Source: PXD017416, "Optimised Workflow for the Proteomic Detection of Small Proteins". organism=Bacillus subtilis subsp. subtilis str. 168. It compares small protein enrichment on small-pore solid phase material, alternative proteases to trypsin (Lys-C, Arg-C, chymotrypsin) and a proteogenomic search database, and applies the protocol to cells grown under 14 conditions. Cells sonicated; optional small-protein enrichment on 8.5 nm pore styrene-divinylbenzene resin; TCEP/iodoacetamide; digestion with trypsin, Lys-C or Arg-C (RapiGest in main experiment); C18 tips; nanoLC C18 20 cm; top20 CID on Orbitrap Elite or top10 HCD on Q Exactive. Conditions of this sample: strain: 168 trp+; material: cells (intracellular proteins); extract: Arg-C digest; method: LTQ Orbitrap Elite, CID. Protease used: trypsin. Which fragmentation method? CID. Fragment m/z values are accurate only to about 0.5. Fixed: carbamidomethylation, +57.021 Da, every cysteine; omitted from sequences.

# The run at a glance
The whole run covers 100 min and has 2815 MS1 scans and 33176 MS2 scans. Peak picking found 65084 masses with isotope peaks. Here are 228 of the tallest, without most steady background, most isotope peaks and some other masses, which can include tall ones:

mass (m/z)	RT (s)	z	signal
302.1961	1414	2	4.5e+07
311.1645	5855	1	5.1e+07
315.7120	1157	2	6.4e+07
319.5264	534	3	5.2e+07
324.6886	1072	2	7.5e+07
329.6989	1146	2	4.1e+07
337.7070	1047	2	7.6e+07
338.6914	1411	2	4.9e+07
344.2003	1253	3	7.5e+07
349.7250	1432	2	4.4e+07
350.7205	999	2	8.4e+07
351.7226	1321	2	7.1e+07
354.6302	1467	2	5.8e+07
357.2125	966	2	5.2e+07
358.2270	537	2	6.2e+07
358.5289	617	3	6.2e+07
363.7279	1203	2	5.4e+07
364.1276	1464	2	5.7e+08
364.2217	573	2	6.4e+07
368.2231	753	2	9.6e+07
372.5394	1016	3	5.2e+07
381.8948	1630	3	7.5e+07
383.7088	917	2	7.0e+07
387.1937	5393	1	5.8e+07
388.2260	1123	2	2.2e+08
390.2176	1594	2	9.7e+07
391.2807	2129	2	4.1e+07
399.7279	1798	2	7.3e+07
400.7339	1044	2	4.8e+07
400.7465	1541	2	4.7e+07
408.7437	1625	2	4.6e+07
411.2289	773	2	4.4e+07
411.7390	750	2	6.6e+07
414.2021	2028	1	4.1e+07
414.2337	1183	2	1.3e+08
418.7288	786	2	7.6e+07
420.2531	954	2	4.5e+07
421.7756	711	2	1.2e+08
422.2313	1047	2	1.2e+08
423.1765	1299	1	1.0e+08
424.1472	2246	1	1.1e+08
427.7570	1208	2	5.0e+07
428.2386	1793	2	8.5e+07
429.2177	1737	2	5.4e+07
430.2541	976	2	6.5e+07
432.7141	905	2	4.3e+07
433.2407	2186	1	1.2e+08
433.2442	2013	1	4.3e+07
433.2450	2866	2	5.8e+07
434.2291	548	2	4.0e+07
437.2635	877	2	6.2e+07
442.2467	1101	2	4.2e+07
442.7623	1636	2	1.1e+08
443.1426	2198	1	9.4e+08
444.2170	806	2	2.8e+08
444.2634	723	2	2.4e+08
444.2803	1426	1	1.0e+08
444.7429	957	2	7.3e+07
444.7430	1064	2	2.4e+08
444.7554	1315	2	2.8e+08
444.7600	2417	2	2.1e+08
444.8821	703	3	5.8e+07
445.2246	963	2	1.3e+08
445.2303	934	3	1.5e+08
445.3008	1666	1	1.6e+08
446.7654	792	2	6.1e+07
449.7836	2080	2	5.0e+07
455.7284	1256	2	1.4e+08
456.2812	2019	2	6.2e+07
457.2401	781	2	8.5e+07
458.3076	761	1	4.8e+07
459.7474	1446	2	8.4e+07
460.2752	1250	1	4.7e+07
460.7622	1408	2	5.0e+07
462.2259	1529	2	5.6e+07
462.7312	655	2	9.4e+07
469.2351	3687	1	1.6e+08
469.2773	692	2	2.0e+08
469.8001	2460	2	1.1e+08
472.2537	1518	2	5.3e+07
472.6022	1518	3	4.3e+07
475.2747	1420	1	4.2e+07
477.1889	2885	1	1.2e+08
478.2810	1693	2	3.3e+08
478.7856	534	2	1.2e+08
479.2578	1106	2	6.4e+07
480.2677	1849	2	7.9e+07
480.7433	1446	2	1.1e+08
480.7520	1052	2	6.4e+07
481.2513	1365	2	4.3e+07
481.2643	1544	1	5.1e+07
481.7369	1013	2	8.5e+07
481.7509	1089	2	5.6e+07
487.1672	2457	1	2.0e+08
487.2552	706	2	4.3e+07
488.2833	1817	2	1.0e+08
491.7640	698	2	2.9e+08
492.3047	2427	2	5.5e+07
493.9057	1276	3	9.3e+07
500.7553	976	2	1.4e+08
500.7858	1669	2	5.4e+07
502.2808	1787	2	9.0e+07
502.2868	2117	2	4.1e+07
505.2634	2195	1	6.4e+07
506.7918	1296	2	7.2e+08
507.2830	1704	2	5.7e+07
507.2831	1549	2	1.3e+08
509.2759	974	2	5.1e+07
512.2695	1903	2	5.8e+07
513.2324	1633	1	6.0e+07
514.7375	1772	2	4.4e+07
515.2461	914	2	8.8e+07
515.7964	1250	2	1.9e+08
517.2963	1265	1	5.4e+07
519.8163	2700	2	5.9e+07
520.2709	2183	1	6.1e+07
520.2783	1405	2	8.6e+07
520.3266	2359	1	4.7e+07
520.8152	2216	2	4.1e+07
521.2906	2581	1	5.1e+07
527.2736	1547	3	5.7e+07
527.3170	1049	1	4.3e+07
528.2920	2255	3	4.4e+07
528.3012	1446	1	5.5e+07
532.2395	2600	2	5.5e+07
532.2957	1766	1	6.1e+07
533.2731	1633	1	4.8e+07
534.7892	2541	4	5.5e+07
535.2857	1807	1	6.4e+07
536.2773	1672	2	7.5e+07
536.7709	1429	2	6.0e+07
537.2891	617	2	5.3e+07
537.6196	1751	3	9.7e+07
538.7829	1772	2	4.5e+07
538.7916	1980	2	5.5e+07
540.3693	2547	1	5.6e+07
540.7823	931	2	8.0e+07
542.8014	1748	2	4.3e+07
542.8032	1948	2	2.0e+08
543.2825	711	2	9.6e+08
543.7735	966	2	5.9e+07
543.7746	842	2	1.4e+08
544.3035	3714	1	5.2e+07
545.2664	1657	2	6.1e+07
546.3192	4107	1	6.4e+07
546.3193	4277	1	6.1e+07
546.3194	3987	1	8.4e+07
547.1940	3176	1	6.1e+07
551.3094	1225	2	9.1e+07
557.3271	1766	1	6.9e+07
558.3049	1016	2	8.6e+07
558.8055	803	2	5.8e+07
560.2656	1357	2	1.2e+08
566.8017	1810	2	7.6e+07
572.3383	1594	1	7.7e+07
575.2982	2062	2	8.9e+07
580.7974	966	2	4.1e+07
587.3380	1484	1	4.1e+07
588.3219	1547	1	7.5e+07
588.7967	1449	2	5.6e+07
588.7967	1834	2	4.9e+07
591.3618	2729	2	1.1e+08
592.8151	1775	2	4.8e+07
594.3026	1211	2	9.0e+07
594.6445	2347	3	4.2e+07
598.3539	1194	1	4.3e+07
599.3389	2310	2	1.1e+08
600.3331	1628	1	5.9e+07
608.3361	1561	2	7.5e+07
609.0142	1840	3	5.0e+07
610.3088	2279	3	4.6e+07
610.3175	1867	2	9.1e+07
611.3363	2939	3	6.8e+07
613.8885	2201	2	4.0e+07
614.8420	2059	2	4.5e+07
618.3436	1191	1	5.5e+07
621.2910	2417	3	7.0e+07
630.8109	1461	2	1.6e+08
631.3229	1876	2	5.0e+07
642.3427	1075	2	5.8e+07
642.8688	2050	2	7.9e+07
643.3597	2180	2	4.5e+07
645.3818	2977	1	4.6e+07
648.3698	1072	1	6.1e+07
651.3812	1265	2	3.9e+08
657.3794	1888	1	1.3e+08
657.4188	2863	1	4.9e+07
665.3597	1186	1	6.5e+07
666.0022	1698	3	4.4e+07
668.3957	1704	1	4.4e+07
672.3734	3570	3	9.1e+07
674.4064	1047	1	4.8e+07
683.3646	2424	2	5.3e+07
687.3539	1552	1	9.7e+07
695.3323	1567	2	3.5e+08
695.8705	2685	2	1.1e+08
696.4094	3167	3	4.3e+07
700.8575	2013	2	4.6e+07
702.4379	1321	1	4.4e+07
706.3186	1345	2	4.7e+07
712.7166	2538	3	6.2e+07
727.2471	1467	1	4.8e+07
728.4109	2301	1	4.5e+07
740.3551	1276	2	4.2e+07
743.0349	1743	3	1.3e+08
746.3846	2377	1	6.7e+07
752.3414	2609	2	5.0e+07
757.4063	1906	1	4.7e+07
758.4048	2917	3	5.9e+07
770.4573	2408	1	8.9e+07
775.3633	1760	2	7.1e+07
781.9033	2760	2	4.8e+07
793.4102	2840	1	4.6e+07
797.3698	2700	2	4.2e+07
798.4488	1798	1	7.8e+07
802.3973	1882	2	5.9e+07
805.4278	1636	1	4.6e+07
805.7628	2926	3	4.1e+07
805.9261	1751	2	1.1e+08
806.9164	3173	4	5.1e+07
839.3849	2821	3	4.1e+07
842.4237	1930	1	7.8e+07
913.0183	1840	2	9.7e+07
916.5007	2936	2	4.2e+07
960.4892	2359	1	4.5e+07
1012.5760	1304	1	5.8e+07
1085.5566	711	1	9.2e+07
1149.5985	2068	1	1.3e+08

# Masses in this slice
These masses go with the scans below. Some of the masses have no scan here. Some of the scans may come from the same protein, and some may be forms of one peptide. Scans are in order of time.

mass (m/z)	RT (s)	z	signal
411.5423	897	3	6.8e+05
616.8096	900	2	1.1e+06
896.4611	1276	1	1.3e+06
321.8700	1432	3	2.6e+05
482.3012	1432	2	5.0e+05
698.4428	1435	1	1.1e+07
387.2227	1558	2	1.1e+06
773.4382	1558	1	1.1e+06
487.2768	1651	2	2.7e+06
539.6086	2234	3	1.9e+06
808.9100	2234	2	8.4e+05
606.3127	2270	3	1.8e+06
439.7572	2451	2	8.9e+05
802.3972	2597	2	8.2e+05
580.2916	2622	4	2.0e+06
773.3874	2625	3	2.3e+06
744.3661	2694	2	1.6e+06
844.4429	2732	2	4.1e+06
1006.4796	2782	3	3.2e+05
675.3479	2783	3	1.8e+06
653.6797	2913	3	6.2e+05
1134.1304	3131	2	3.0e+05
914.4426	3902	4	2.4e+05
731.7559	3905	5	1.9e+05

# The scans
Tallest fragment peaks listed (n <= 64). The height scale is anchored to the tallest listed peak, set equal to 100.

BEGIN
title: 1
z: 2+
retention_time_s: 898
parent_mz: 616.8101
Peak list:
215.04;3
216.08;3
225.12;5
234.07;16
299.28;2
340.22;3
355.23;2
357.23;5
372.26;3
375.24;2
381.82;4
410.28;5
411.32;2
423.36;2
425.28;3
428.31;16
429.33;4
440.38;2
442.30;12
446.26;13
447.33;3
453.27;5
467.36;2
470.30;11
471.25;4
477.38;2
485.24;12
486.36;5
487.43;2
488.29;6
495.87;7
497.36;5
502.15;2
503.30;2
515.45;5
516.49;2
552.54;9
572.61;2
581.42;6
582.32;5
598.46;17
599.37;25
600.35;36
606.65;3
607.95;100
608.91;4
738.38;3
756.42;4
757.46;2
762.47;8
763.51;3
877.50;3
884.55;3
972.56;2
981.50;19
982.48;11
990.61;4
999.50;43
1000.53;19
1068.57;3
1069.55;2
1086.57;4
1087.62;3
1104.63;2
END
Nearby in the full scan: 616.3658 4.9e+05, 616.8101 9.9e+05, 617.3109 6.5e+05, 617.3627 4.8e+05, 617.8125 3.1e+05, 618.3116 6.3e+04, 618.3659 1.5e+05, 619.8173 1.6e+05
Assignment: EILDREQDSK
Conf.: 0.99
Close rivals: nothing close
Protein: General stress protein 16O (yocK, P80872)
Ions assigned: y2 +SK = 234.07, y4 +QD = 477.38, y6 +RE = 762.47, y6(2+) = 381.82, y7 +D = 877.50, y8 +L = 990.61, y8(2+) = 495.87, y9(2+) +I = 552.54, b6 = 756.42, b7 +Q = 884.55, b8 +D = 999.50, y8-18 = 972.56, b2-18 = 225.12, b4-18 = 453.27, b6-18 = 738.38, b8-18 = 981.50, b9-18 = 1068.57, a2 = 215.04, a5 = 599.37, precursor-18(2+) = 607.95, b6 isotope = 757.46, y6 isotope = 763.51, b8 isotope = 1000.53

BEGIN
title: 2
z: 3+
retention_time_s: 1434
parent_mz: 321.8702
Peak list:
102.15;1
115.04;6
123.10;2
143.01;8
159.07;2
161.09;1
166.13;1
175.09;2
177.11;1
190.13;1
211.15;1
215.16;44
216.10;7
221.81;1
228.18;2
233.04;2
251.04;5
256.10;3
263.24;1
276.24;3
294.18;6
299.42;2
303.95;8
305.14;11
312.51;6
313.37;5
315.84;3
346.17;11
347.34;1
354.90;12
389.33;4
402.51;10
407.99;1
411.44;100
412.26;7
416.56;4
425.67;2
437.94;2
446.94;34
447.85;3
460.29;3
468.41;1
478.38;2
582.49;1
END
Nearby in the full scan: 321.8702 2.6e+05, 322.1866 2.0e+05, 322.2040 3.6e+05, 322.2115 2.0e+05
Assignment: AALPTIKHL
Conf.: 0.95
Close rivals: nothing close
Protein: Phosphoglycerate kinase (pgk, P40924)
Ions assigned: y6(2+) = 354.90, y7(2+) +L = 411.44, y8(2+) +A = 446.94, b2 +AA = 143.01, b3 +L = 256.10, y7-18(2+) = 402.51, a2 = 115.04, y6-17(2+) or y6-18(2+) = 346.17

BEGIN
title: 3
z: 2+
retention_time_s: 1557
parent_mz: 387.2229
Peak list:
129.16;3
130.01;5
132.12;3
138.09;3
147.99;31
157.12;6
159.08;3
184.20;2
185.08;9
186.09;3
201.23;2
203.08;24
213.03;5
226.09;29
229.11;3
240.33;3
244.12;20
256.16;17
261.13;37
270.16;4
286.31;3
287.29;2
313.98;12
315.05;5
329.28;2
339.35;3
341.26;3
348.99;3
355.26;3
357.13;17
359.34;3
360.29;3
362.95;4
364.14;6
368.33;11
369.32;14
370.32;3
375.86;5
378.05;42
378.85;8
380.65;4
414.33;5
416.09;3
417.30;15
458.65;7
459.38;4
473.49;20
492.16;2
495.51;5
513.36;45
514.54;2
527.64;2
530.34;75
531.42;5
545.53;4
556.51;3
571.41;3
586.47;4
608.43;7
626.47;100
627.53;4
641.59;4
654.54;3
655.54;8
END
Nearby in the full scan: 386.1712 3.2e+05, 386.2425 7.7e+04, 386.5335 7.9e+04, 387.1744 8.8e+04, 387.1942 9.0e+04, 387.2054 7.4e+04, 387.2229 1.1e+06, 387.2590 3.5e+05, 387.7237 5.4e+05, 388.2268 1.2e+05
Assignment: DKIGVIE
Conf.: 0.99
Close rivals: nothing close
Protein: Phosphoglycerate kinase (pgk, P40924)
Ions assigned: y1 +E = 147.99, y2 +I = 261.13, y3 +V = 360.29, y4 +G = 417.30, y5 +I = 530.34, b2 +DK = 244.12, b3 +I = 357.13, b4 +G = 414.33, b5 +V = 513.36, b6 +I = 626.47, b6(2+) = 313.98, y1-18 = 130.01, b2-18 = 226.09, b3-18 = 339.35, b6-18 = 608.43, a3 = 329.28, precursor-18(2+) = 378.05, b5 isotope = 514.54, y5 isotope = 531.42, b6 isotope = 627.53

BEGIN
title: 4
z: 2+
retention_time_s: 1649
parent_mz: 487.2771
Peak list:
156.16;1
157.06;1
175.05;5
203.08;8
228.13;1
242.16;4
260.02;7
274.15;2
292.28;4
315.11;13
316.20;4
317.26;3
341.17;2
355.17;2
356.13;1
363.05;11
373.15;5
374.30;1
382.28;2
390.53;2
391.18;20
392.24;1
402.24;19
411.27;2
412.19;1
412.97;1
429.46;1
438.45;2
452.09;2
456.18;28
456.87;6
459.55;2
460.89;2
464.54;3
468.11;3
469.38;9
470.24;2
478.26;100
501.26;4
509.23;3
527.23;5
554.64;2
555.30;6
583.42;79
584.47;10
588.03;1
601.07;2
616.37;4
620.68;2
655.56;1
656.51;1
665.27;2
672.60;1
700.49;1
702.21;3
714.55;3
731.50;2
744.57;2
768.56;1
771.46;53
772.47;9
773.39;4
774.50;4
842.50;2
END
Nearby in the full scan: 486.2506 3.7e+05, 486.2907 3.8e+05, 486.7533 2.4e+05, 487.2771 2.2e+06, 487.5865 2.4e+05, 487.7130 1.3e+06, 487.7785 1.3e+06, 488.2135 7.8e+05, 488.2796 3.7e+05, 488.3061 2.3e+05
Assignment: TTGMPIVVR
Conf.: 0.99
Close rivals: nothing close
Protein: Chorismate synthase (aroC, P31104)
Ions assigned: y5 = 583.42, y5(2+) = 292.28, y6 +M = 714.55, y7 +G = 771.46, b2 +TT = 203.08, b3 +G = 260.02, b4 +M = 391.18, y4-17 = 469.38, b3-18 = 242.16, precursor-18(2+) = 478.26, b4 isotope = 392.24, y5 isotope = 584.47, y7 isotope = 772.47

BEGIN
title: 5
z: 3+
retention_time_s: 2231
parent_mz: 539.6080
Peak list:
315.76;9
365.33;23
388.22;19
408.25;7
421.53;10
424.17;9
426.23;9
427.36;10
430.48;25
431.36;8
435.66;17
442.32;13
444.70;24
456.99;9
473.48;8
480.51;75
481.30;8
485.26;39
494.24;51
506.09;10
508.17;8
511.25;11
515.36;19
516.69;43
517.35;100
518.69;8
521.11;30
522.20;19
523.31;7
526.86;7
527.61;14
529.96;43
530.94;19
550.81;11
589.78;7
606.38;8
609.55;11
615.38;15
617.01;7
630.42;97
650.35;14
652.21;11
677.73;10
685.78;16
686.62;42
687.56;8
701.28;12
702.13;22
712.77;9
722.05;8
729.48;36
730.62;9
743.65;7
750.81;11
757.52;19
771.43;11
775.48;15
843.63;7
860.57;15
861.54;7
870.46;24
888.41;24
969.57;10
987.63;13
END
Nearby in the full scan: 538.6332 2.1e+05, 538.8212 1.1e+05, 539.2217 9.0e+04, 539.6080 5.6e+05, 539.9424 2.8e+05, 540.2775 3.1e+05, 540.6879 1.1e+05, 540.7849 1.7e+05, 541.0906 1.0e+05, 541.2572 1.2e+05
Assignment: EMKDGDVLVLENVR
Conf.: 0.85
Close rivals: nothing close
Protein: Phosphoglycerate kinase (pgk, P40924)
Ions assigned: y4 = 517.35, y5 +L = 630.42, y5(2+) = 315.76, y6 +V = 729.48, y6(2+) = 365.33, b7 = 775.48, b8 +L = 888.41, b8(2+) = 444.70, b9(2+) +V = 494.24, b10(2+) +L = 550.81, b13(2+) +ENV = 722.05, b8-18 = 870.46, b9-18(2+) = 485.26, y3 or b7(2+) = 388.22, y6 isotope = 730.62

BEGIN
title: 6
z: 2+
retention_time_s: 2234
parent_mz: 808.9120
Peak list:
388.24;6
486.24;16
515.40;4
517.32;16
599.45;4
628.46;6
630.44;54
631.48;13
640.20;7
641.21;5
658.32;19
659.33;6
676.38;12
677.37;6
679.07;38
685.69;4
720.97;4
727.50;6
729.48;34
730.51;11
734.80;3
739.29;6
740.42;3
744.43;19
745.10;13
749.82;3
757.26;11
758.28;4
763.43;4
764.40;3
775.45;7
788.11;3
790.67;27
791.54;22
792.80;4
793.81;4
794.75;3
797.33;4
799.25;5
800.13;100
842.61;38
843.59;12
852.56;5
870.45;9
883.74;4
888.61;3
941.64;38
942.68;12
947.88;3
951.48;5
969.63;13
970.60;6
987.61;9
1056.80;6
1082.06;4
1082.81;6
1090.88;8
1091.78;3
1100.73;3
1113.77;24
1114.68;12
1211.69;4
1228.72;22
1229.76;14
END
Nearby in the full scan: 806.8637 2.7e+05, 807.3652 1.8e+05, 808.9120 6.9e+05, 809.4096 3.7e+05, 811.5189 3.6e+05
Same neutral mass as scan 5, in a different charge state and at about the same time. Shared peaks include scan 5's b7, b8, y4, y5 and y6.
Assignment: EMKDGDVLVLENVR
Conf.: 0.99
Close rivals: nothing close
Protein: Phosphoglycerate kinase (pgk, P40924)
Ions assigned: y3 +NVR = 388.24, y4 +E = 517.32, y5 +L = 630.44, y6 +V = 729.48, y7 +L = 842.61, y8 +V = 941.64, y9 +D = 1056.80, y10 +G = 1113.77, y11 +D = 1228.72, y12(2+) +K = 679.07, y13(2+) +M = 744.43, b6 = 676.38, b7 +V = 775.45, b8 +L = 888.61, b9 +V = 987.61, b10 +L = 1100.73, b4-18 = 486.24, b6-18 = 658.32, b8-18 = 870.45, b9-18 = 969.63, precursor-18(2+) = 800.13, y5 isotope = 631.48, b6 isotope = 677.37, y6 isotope = 730.51, y7 isotope = 843.59, y8 isotope = 942.68, y10 isotope = 1114.68

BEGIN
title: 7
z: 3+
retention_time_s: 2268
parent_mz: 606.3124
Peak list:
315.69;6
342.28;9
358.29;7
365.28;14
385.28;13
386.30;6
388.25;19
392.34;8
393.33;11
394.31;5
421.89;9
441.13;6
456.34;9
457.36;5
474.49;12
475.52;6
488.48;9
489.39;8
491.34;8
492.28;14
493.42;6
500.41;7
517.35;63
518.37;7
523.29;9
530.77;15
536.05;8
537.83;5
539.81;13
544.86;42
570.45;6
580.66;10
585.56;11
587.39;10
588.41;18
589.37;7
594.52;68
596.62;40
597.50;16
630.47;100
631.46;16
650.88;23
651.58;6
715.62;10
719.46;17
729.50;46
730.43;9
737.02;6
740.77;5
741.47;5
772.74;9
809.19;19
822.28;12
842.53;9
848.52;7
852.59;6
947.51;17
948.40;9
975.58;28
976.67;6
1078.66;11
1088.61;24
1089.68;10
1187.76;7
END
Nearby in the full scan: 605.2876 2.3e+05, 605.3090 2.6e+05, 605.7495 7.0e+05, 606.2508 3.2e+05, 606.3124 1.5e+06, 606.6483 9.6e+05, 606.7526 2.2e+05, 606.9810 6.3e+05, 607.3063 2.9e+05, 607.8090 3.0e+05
Against scan 6, this peptide measures about 200.11 Da heavier. Shared peaks include scan 6's y3, y4, y5, y6 and y7. Moved by the same mass: that scan's b7 to 975.58 (b9 here), b8 to 1088.61 (b10 here), b9 to 1187.76 (b11 here).
Assignment: ISEMKDGDVLVLENVR
Conf.: 0.90
Close rivals: nothing close
Protein: Phosphoglycerate kinase (pgk, P40924)
Ions assigned: y3 +NVR = 388.25, y4 +E = 517.35, y5 +L = 630.47, y5(2+) = 315.69, y6 +V = 729.50, y6(2+) = 365.28, y7 +L = 842.53, y7(2+) = 421.89, y14(2+) = 809.19, y14(3+) = 539.81, y15(2+) +S = 852.59, b5 = 589.37, b9 = 975.58, b9(2+) = 488.48, b10 +L = 1088.61, b10(2+) = 544.86, b11 +V = 1187.76, b11(2+) = 594.52, b12(2+) +L = 650.88, b13(2+) +E = 715.62, b14(2+) +N = 772.74, b15(2+) +V = 822.28, b11-18(2+) = 585.56, y4 isotope = 518.37, y5 isotope = 631.46, y6 isotope = 730.43, b9 isotope = 976.67, b10 isotope = 1089.68

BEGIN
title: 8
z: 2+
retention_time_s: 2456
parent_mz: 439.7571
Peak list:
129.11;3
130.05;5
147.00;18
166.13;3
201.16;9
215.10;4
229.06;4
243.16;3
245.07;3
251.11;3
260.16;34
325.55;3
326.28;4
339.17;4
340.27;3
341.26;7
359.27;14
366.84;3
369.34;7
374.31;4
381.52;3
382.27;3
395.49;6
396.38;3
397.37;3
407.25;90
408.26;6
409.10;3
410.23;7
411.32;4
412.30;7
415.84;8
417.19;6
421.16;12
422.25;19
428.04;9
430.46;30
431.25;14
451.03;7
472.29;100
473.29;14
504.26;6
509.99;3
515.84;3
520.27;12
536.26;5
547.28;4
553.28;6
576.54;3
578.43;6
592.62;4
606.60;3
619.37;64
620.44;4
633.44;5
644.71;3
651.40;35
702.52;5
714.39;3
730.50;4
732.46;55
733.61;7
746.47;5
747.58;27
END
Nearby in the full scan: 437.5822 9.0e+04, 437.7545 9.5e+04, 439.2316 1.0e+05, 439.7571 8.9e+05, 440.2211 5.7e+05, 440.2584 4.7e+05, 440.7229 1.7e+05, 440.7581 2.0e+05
Assignment: MKVIFLQ
Conf.: 0.99
Close rivals: nothing close
Protein: Large ribosomal subunit protein bL9 (rplI, P37437)
Ions assigned: y1 +Q = 147.00, y3 +FL = 407.25, y4 +I = 520.27, y5 +V = 619.37, y6 +K = 747.58, b3 +MKV = 359.27, b4 +I = 472.29, b6 +FL = 732.46, y1-18 = 129.11, y1-17 = 130.05, y6-17 = 730.50, b3-18 = 341.26, b6-18 = 714.39, y2 or b2 = 260.16, y3 isotope = 408.26, b4 isotope = 473.29, y5 isotope = 620.44, b6 isotope = 733.61

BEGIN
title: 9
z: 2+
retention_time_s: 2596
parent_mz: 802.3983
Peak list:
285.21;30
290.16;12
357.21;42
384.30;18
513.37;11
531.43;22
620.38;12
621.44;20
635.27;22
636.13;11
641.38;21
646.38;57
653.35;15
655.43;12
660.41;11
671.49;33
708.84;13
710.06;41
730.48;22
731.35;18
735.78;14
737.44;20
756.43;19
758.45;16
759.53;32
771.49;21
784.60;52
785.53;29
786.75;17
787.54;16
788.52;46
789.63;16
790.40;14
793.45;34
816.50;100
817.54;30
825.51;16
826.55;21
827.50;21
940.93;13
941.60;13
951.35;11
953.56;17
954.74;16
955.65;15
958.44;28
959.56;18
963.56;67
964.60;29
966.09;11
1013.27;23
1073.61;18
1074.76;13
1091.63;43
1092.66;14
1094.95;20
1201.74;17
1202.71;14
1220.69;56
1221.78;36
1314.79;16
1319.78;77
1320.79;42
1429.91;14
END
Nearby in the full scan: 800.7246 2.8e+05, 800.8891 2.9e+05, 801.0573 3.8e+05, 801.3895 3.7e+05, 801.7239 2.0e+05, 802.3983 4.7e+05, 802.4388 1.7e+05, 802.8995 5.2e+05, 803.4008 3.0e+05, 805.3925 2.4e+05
Assignment: NAVVEQFGLDQIDR
Conf.: 0.90
Close rivals: nothing close
Protein: Chorismate synthase (aroC, P31104)
Ions assigned: y2 +DR = 290.16, y4 +QI = 531.43, y5 +D = 646.38, y6 +L = 759.53, y7 +G = 816.50, y8 +F = 963.56, y9 +Q = 1091.63, y10 +E = 1220.69, y11 +V = 1319.78, y11(2+) = 660.41, y12(2+) +V = 710.06, b3 +NAV = 285.21, b4 +V = 384.30, b5 +E = 513.37, b6 +Q = 641.38, b7 +F = 788.52, b9 +GL = 958.44, b10 +D = 1073.61, b11 +Q = 1201.74, b12 +I = 1314.79, b13 +D = 1429.91, b7-17 = 771.49, b8-18 = 827.50, b9-17 = 941.60, precursor-18(2+) = 793.45, b7 isotope = 789.63, y7 isotope = 817.54, b9 isotope = 959.56, y8 isotope = 964.60, b10 isotope = 1074.76, y9 isotope = 1092.66, b11 isotope = 1202.71, y10 isotope = 1221.78, y11 isotope = 1320.79

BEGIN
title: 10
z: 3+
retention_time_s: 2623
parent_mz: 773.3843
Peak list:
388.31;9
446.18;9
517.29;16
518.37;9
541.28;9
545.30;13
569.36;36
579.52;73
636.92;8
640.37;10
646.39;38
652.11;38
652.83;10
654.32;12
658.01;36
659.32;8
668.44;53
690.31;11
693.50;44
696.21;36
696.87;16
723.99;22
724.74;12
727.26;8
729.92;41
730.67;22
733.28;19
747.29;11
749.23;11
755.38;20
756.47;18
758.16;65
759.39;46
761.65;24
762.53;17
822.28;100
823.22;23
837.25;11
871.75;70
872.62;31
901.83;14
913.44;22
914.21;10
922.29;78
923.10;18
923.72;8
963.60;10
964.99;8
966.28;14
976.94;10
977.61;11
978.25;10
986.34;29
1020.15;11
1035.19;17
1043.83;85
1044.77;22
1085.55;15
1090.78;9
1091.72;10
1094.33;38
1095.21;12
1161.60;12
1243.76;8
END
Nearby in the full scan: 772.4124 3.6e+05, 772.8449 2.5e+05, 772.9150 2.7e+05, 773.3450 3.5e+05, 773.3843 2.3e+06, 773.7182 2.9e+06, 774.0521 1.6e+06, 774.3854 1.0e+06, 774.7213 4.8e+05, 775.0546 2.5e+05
Assignment: MTDQTVKEIDRELLEEVNR
Conf.: 0.90
Close rivals: nothing close
Protein: General stress protein 16O (yocK, P80872)
Ions assigned: y3 +VNR = 388.31, y4 +E = 517.29, y5 +E = 646.39, y9(2+) = 579.52, y10(2+) +D = 636.92, y11(2+) +I = 693.50, y12(2+) +E = 758.16, y13(2+) +K = 822.28, y14(2+) +V = 871.75, y15(2+) +T = 922.29, y16(2+) +Q = 986.34, y16(3+) = 658.01, y17(2+) +D = 1043.83, y17(3+) = 696.21, y18(2+) +T = 1094.33, y18(3+) = 729.92, b10 = 1161.60, b12(2+) +RE = 723.99, b14(2+) +LL = 837.25, b15(2+) +E = 901.83, b16(2+) +E = 966.28, b11(2+) or b6-17 = 659.32

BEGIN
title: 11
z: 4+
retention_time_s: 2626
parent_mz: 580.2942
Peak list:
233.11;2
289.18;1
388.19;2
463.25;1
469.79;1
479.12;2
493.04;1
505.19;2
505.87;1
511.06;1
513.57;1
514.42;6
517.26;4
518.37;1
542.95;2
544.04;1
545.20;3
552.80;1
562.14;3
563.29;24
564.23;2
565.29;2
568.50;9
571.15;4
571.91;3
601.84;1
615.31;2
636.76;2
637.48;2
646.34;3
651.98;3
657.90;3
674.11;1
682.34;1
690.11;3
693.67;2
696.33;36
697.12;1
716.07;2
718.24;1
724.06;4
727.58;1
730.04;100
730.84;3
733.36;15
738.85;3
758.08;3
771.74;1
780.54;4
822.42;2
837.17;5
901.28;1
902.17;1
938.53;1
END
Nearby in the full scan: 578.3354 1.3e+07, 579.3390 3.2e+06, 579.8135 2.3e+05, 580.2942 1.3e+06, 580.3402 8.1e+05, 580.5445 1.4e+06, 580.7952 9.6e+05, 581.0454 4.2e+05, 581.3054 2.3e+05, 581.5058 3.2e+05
Same neutral mass as scan 10, in a different charge state and at about the same time. The peaks in common include scan 10's b14(2+), y3, y4, y5, y12(2+), y16(3+), y17(3+) and y18(3+).
Assignment: MTDQTVKEIDRELLEEVNR
Conf.: 0.99
Close rivals: nothing close
Protein: General stress protein 16O (yocK, P80872)
Ions assigned: y3 +VNR = 388.19, y4 +E = 517.26, y5 +E = 646.34, y12(2+) = 758.08, y16(3+) = 657.90, y17(3+) +D = 696.33, y18(3+) +T = 730.04, b13(2+) = 780.54, b14(2+) +L = 837.17, y4 isotope = 518.37

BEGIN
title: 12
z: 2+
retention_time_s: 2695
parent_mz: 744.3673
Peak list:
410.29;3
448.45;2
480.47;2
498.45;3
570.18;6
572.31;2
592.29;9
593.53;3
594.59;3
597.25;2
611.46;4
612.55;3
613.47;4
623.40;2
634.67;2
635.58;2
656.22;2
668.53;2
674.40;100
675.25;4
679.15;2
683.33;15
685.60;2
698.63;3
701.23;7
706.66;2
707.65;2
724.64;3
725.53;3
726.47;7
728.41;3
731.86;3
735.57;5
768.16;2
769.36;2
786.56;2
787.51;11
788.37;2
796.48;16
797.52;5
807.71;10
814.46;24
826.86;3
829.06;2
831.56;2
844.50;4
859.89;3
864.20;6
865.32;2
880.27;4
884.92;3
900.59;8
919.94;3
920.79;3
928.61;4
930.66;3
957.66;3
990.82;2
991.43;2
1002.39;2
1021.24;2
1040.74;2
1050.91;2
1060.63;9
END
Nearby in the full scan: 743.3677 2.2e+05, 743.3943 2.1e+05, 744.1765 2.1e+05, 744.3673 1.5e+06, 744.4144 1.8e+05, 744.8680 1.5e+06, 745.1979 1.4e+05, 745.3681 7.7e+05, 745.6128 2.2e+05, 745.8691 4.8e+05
Assignment: EIGQCLIPELCR
Conf.: 0.99
Close rivals: nothing close
Protein: SPbeta prophage-derived uncharacterized HTH-type transcriptional regulator YopS (yopS, O34766)
Ions assigned: y3 +LCR = 448.45, y5 +PE = 674.40, y6 +I = 787.51, y7 +L = 900.59, y8 +C = 1060.63, b7 = 814.46, b4-18 = 410.29, b6-18 = 683.33, b7-18 = 796.48, y5 isotope = 675.25, y6 isotope = 788.37

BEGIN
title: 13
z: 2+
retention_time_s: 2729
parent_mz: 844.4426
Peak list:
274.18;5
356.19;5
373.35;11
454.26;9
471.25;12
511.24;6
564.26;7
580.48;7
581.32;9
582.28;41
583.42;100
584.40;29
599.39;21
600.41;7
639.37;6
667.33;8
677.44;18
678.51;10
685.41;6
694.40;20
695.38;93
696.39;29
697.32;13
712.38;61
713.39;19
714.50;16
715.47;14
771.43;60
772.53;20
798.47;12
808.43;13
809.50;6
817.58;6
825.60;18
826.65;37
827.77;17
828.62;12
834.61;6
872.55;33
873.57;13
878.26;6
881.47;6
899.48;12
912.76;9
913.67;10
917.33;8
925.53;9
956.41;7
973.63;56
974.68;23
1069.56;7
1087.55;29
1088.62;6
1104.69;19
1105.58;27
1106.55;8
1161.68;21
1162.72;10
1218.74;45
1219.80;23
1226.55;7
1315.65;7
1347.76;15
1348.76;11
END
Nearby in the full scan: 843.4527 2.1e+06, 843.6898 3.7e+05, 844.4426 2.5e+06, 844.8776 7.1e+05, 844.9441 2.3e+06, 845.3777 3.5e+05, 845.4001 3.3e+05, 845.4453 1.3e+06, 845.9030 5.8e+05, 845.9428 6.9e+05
Relative to scan 4, the neutral mass is about 714.33 Da heavier. The peaks in common include scan 4's y5, y6 and y7. Moved by the same mass: that scan's b4 to 1105.58 (b12 here).
Assignment: LGGLEGGMTTGMPIVVR
Conf.: 0.99
Close rivals: nothing close
Protein: Chorismate synthase (aroC, P31104)
Ions assigned: y2 +VR = 274.18, y3 +V = 373.35, y5 +PI = 583.42, y6 +M = 714.50, y7 +G = 771.43, y8 +T = 872.55, y9 +T = 973.63, y10 +M = 1104.69, y11 +G = 1161.68, y11(2+) = 581.32, y12 +G = 1218.74, y13 +E = 1347.76, b7 = 584.40, b12 = 1105.58, b14 +PI = 1315.65, b9-18 = 798.47, b10-18 = 899.48, b12-18 = 1087.55, y7 isotope = 772.53, y8 isotope = 873.57, y9 isotope = 974.68, b12-18 isotope = 1088.62, b12 isotope = 1106.55, y11 isotope = 1162.72, y12 isotope = 1219.80, y13 isotope = 1348.76

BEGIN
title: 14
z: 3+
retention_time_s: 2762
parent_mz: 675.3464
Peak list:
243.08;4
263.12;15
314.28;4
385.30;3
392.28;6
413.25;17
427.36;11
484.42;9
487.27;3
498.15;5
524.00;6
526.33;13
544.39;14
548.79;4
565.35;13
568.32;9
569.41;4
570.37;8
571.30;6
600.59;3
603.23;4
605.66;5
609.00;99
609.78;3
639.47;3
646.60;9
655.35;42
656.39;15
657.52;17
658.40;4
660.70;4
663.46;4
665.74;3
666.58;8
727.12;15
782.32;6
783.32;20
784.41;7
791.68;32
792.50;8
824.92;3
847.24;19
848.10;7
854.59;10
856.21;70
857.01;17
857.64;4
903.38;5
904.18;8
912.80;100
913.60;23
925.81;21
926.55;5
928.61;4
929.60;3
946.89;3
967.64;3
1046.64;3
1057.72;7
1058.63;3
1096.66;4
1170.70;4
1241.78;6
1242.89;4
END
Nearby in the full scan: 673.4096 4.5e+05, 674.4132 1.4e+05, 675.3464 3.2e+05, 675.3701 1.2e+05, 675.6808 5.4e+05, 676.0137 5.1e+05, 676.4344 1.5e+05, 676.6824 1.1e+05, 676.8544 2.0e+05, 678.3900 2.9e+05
Assignment: SLLEEDKIELAKSFMDR
Conf.: 0.99
Close rivals: nothing close
Protein: Phosphoglycerate kinase (pgk, P40924)
Ions assigned: y4 = 568.32, y5 +S = 655.35, y6 +K = 783.32, y6(2+) = 392.28, y7 +A = 854.59, y8 +L = 967.64, y8(2+) = 484.42, y9 +E = 1096.66, y9(2+) = 548.79, y10(2+) +I = 605.66, y12(2+) +DK = 727.12, y13(2+) +E = 791.68, y14(2+) +E = 856.21, y15(2+) +L = 912.80, y15(3+) = 609.00, y16(3+) +L = 646.60, b3 +SLL = 314.28, b8 = 928.61, b9 +E = 1057.72, b10 +L = 1170.70, b11 +A = 1241.78, b16(2+) = 925.81, y14-18(2+) = 847.24, a5 = 544.39, y4 isotope = 569.41, y5 isotope = 656.39, y6 isotope = 784.41, b9 isotope = 1058.63, b11 isotope = 1242.89

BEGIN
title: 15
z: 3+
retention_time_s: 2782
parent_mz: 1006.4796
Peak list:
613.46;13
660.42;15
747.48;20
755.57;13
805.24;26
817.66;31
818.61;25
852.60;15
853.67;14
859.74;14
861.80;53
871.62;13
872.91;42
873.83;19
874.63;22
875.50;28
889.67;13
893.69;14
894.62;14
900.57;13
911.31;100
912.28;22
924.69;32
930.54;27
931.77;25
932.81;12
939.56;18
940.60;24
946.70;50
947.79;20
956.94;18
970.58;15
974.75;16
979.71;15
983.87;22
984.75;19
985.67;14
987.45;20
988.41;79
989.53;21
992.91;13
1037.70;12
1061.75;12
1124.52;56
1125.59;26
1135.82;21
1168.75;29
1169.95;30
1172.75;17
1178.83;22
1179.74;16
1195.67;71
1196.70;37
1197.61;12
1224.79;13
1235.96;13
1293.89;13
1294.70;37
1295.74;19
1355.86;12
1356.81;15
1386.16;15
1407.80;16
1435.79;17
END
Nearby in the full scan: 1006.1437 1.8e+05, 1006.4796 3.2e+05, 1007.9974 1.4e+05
Assignment: AKEKGVN(deam)FYMPEDVLVADDFSNDANVK at M+1
Conf.: 0.90
Close rivals: nothing close
Protein: Phosphoglycerate kinase (pgk, P40924)
Ions assigned: y6 = 660.42, y7 +S = 747.48, y8 +F = 894.62, y10 +DD = 1124.52, y11 +A = 1195.67, y12 +V = 1294.70, y13 +L = 1407.80, y17(2+) = 924.69, b6 = 613.46, b8 +N(deam)F = 875.50, b15(2+) = 861.80, b16(2+) +V = 911.31, b20(2+) = 1135.82, b23(2+) +SND = 1293.89, b25(2+) +AN = 1386.16, b26(2+) +V = 1435.79, y10 isotope = 1125.59, y11 isotope = 1196.70, y12 isotope = 1295.74

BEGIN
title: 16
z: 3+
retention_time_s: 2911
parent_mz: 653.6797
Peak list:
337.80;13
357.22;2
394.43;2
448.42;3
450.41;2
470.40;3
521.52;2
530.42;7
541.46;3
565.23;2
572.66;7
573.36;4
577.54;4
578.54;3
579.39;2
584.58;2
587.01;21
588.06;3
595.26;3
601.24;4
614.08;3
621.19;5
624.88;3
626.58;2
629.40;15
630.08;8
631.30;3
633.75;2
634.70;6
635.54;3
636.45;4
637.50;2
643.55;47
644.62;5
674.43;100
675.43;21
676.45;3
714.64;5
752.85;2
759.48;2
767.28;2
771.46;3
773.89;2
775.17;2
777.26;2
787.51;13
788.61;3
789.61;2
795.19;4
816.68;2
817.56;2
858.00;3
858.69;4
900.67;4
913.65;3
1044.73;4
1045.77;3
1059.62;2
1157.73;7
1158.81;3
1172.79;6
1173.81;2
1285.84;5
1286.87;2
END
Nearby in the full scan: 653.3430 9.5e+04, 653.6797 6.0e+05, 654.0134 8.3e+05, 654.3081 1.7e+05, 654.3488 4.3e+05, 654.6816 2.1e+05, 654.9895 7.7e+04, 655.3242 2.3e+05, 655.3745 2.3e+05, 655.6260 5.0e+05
Relative to scan 12, this peptide measures about 471.30 Da heavier. Recurring here: that scan's y3, y5, y6 and y7. Moved by the same mass: scan 12's b7 to 1285.84 (b11 here).
Assignment: MIKVEIGQCLIPELCR
Conf.: 0.99
Close rivals: nothing close
Protein: SPbeta prophage-derived uncharacterized HTH-type transcriptional regulator YopS (yopS, O34766)
Ions assigned: y3 +LCR = 448.42, y4 +E = 577.54, y5 +P = 674.43, y5(2+) = 337.80, y6 +I = 787.51, y7 +L = 900.67, y14(2+) = 858.00, b6 = 714.64, b8(2+) +GQ = 450.41, b9 +C = 1059.62, b9(2+) = 530.42, b10 +L = 1172.79, b10(2+) = 587.01, b11 +I = 1285.84, b11(2+) = 643.55, y5 isotope = 675.43, y6 isotope = 788.61, b10 isotope = 1173.81, b11 isotope = 1286.87

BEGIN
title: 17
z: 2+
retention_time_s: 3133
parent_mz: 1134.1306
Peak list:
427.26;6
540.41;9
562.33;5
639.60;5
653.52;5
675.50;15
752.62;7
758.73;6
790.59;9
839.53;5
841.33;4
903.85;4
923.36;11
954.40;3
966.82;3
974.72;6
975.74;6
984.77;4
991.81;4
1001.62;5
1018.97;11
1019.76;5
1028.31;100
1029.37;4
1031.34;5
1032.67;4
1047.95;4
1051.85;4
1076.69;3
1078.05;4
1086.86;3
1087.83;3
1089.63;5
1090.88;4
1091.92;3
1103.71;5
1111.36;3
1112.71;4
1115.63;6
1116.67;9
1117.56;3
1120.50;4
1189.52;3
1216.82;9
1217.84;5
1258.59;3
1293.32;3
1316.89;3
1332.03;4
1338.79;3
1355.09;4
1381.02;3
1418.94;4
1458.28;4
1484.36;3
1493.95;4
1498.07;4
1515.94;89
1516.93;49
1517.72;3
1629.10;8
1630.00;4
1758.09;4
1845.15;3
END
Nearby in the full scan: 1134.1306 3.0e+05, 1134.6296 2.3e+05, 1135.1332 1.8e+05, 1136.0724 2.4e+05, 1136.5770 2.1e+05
Assignment: IVPISEIPSDLEAIDIGTKTR
Conf.: 0.99
Close rivals: nothing close
Protein: Phosphoglycerate kinase (pgk, P40924)
Ions assigned: y5 = 562.33, y6 +I = 675.50, y7 +D = 790.59, y9 +AI = 974.72, y10 +E = 1103.71, y11 +L = 1216.82, y13 +SD = 1418.94, y14 +P = 1515.94, y14(2+) = 758.73, y15 +I = 1629.10, y16 +E = 1758.09, y17 +S = 1845.15, y17(2+) = 923.36, y19(2+) +PI = 1028.31, b6 = 639.60, b7 +I = 752.62, y14-18 = 1498.07, y11 isotope = 1217.84, y14 isotope = 1516.93, y15 isotope = 1630.00

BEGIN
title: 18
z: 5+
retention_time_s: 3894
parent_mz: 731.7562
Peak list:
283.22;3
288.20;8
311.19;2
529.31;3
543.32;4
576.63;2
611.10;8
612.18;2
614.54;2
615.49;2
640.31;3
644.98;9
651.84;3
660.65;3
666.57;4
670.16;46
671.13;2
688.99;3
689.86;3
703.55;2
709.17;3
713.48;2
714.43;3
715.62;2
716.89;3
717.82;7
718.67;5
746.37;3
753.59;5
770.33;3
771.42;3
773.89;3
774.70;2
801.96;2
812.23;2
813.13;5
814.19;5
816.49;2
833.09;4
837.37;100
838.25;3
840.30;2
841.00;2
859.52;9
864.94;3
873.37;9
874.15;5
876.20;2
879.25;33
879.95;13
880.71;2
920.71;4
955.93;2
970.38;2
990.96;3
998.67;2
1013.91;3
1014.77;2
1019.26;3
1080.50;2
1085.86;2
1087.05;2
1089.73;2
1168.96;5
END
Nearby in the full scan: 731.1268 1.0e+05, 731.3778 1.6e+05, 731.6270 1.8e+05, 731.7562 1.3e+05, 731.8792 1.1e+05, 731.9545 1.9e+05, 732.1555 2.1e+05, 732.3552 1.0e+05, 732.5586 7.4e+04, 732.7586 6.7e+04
Assignment: FYPGEEKNDPELAKAFAELADVYVNDAFGAAHR
Conf.: 0.90
Close rivals: nothing close
Protein: Phosphoglycerate kinase (pgk, P40924)
Ions assigned: y11(2+) = 611.10, y24(3+) = 859.52, b9 = 1080.50, y6-18 = 640.31, b11-18(2+) = 644.98, a2 = 283.22

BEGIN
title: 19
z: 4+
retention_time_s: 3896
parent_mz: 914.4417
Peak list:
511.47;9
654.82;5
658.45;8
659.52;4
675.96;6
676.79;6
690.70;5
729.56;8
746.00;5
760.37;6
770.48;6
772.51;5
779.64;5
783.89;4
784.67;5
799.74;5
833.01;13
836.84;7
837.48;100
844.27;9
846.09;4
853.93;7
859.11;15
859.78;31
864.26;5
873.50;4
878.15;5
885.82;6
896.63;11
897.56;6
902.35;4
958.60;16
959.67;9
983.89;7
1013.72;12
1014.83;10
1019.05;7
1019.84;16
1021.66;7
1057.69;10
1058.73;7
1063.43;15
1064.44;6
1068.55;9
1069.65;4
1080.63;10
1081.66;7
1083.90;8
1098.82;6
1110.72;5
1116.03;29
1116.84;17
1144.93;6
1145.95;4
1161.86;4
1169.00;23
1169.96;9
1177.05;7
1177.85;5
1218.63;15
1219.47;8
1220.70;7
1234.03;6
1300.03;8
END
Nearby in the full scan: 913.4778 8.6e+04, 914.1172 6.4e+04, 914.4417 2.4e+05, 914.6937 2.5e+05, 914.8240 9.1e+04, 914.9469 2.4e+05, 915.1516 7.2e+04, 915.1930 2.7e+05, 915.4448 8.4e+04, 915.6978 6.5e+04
Assignment: FYPGEEKNDPELAKAFAELADVYVNDAFGAAHR
Conf.: 0.99
Close rivals: nothing close
Protein: Phosphoglycerate kinase (pgk, P40924)
Ions assigned: y5 = 511.47, y6 +F = 658.45, y7 +A = 729.56, y9 +ND = 958.60, y10 +V = 1057.69, b9 = 1080.63, b21(2+) = 1169.00, y6 isotope = 659.52, y9 isotope = 959.67, y10 isotope = 1058.73, b9 isotope = 1081.66

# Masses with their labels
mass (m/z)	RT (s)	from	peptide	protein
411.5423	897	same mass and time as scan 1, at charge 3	EILDREQDSK	yocK
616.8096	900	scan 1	EILDREQDSK	yocK
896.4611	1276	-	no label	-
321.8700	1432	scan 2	AALPTIKHL	pgk
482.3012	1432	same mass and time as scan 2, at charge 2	AALPTIKHL	pgk
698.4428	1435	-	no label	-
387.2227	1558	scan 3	DKIGVIE	pgk
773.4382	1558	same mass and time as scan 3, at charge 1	DKIGVIE	pgk
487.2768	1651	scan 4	TTGMPIVVR	aroC
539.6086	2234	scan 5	EMKDGDVLVLENVR	pgk
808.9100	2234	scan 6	EMKDGDVLVLENVR	pgk
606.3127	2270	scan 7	ISEMKDGDVLVLENVR	pgk
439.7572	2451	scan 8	MKVIFLQ	rplI
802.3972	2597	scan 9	NAVVEQFGLDQIDR	aroC
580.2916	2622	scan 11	MTDQTVKEIDRELLEEVNR	yocK
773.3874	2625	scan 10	MTDQTVKEIDRELLEEVNR	yocK
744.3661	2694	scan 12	EIGQCLIPELCR	yopS
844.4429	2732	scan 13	LGGLEGGMTTGMPIVVR	aroC
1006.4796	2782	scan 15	AKEKGVN(deam)FYMPEDVLVADDFSNDANVK at M+1	pgk
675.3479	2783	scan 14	SLLEEDKIELAKSFMDR	pgk
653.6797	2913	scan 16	MIKVEIGQCLIPELCR	yopS
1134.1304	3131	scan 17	IVPISEIPSDLEAIDIGTKTR	pgk
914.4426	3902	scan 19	FYPGEEKNDPELAKAFAELADVYVNDAFGAAHR	pgk
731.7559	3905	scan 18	FYPGEEKNDPELAKAFAELADVYVNDAFGAAHR	pgk

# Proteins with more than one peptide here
- Scans 1, 10 and 11: 2 peptides of General stress protein 16O (yocK, P80872). These scans cover residues 58-76 and 154-163 of its 163 residues.
- Scans 2, 3, 5, 6, 7, 14, 15, 17, 18 and 19: 8 peptides of Phosphoglycerate kinase (pgk, P40924). These scans cover residues 39-47, 103-151, 200-206 and 236-300 of its 394 residues.
- Scans 4, 9 and 13: 3 peptides of Chorismate synthase (aroC, P31104). These scans cover residues 293-309 and 362-375 of its 390 residues.
- Scans 12 and 16: 2 peptides of SPbeta prophage-derived uncharacterized HTH-type transcriptional regulator YopS (yopS, O34766). These scans cover residues 1-16 of its 74 residues.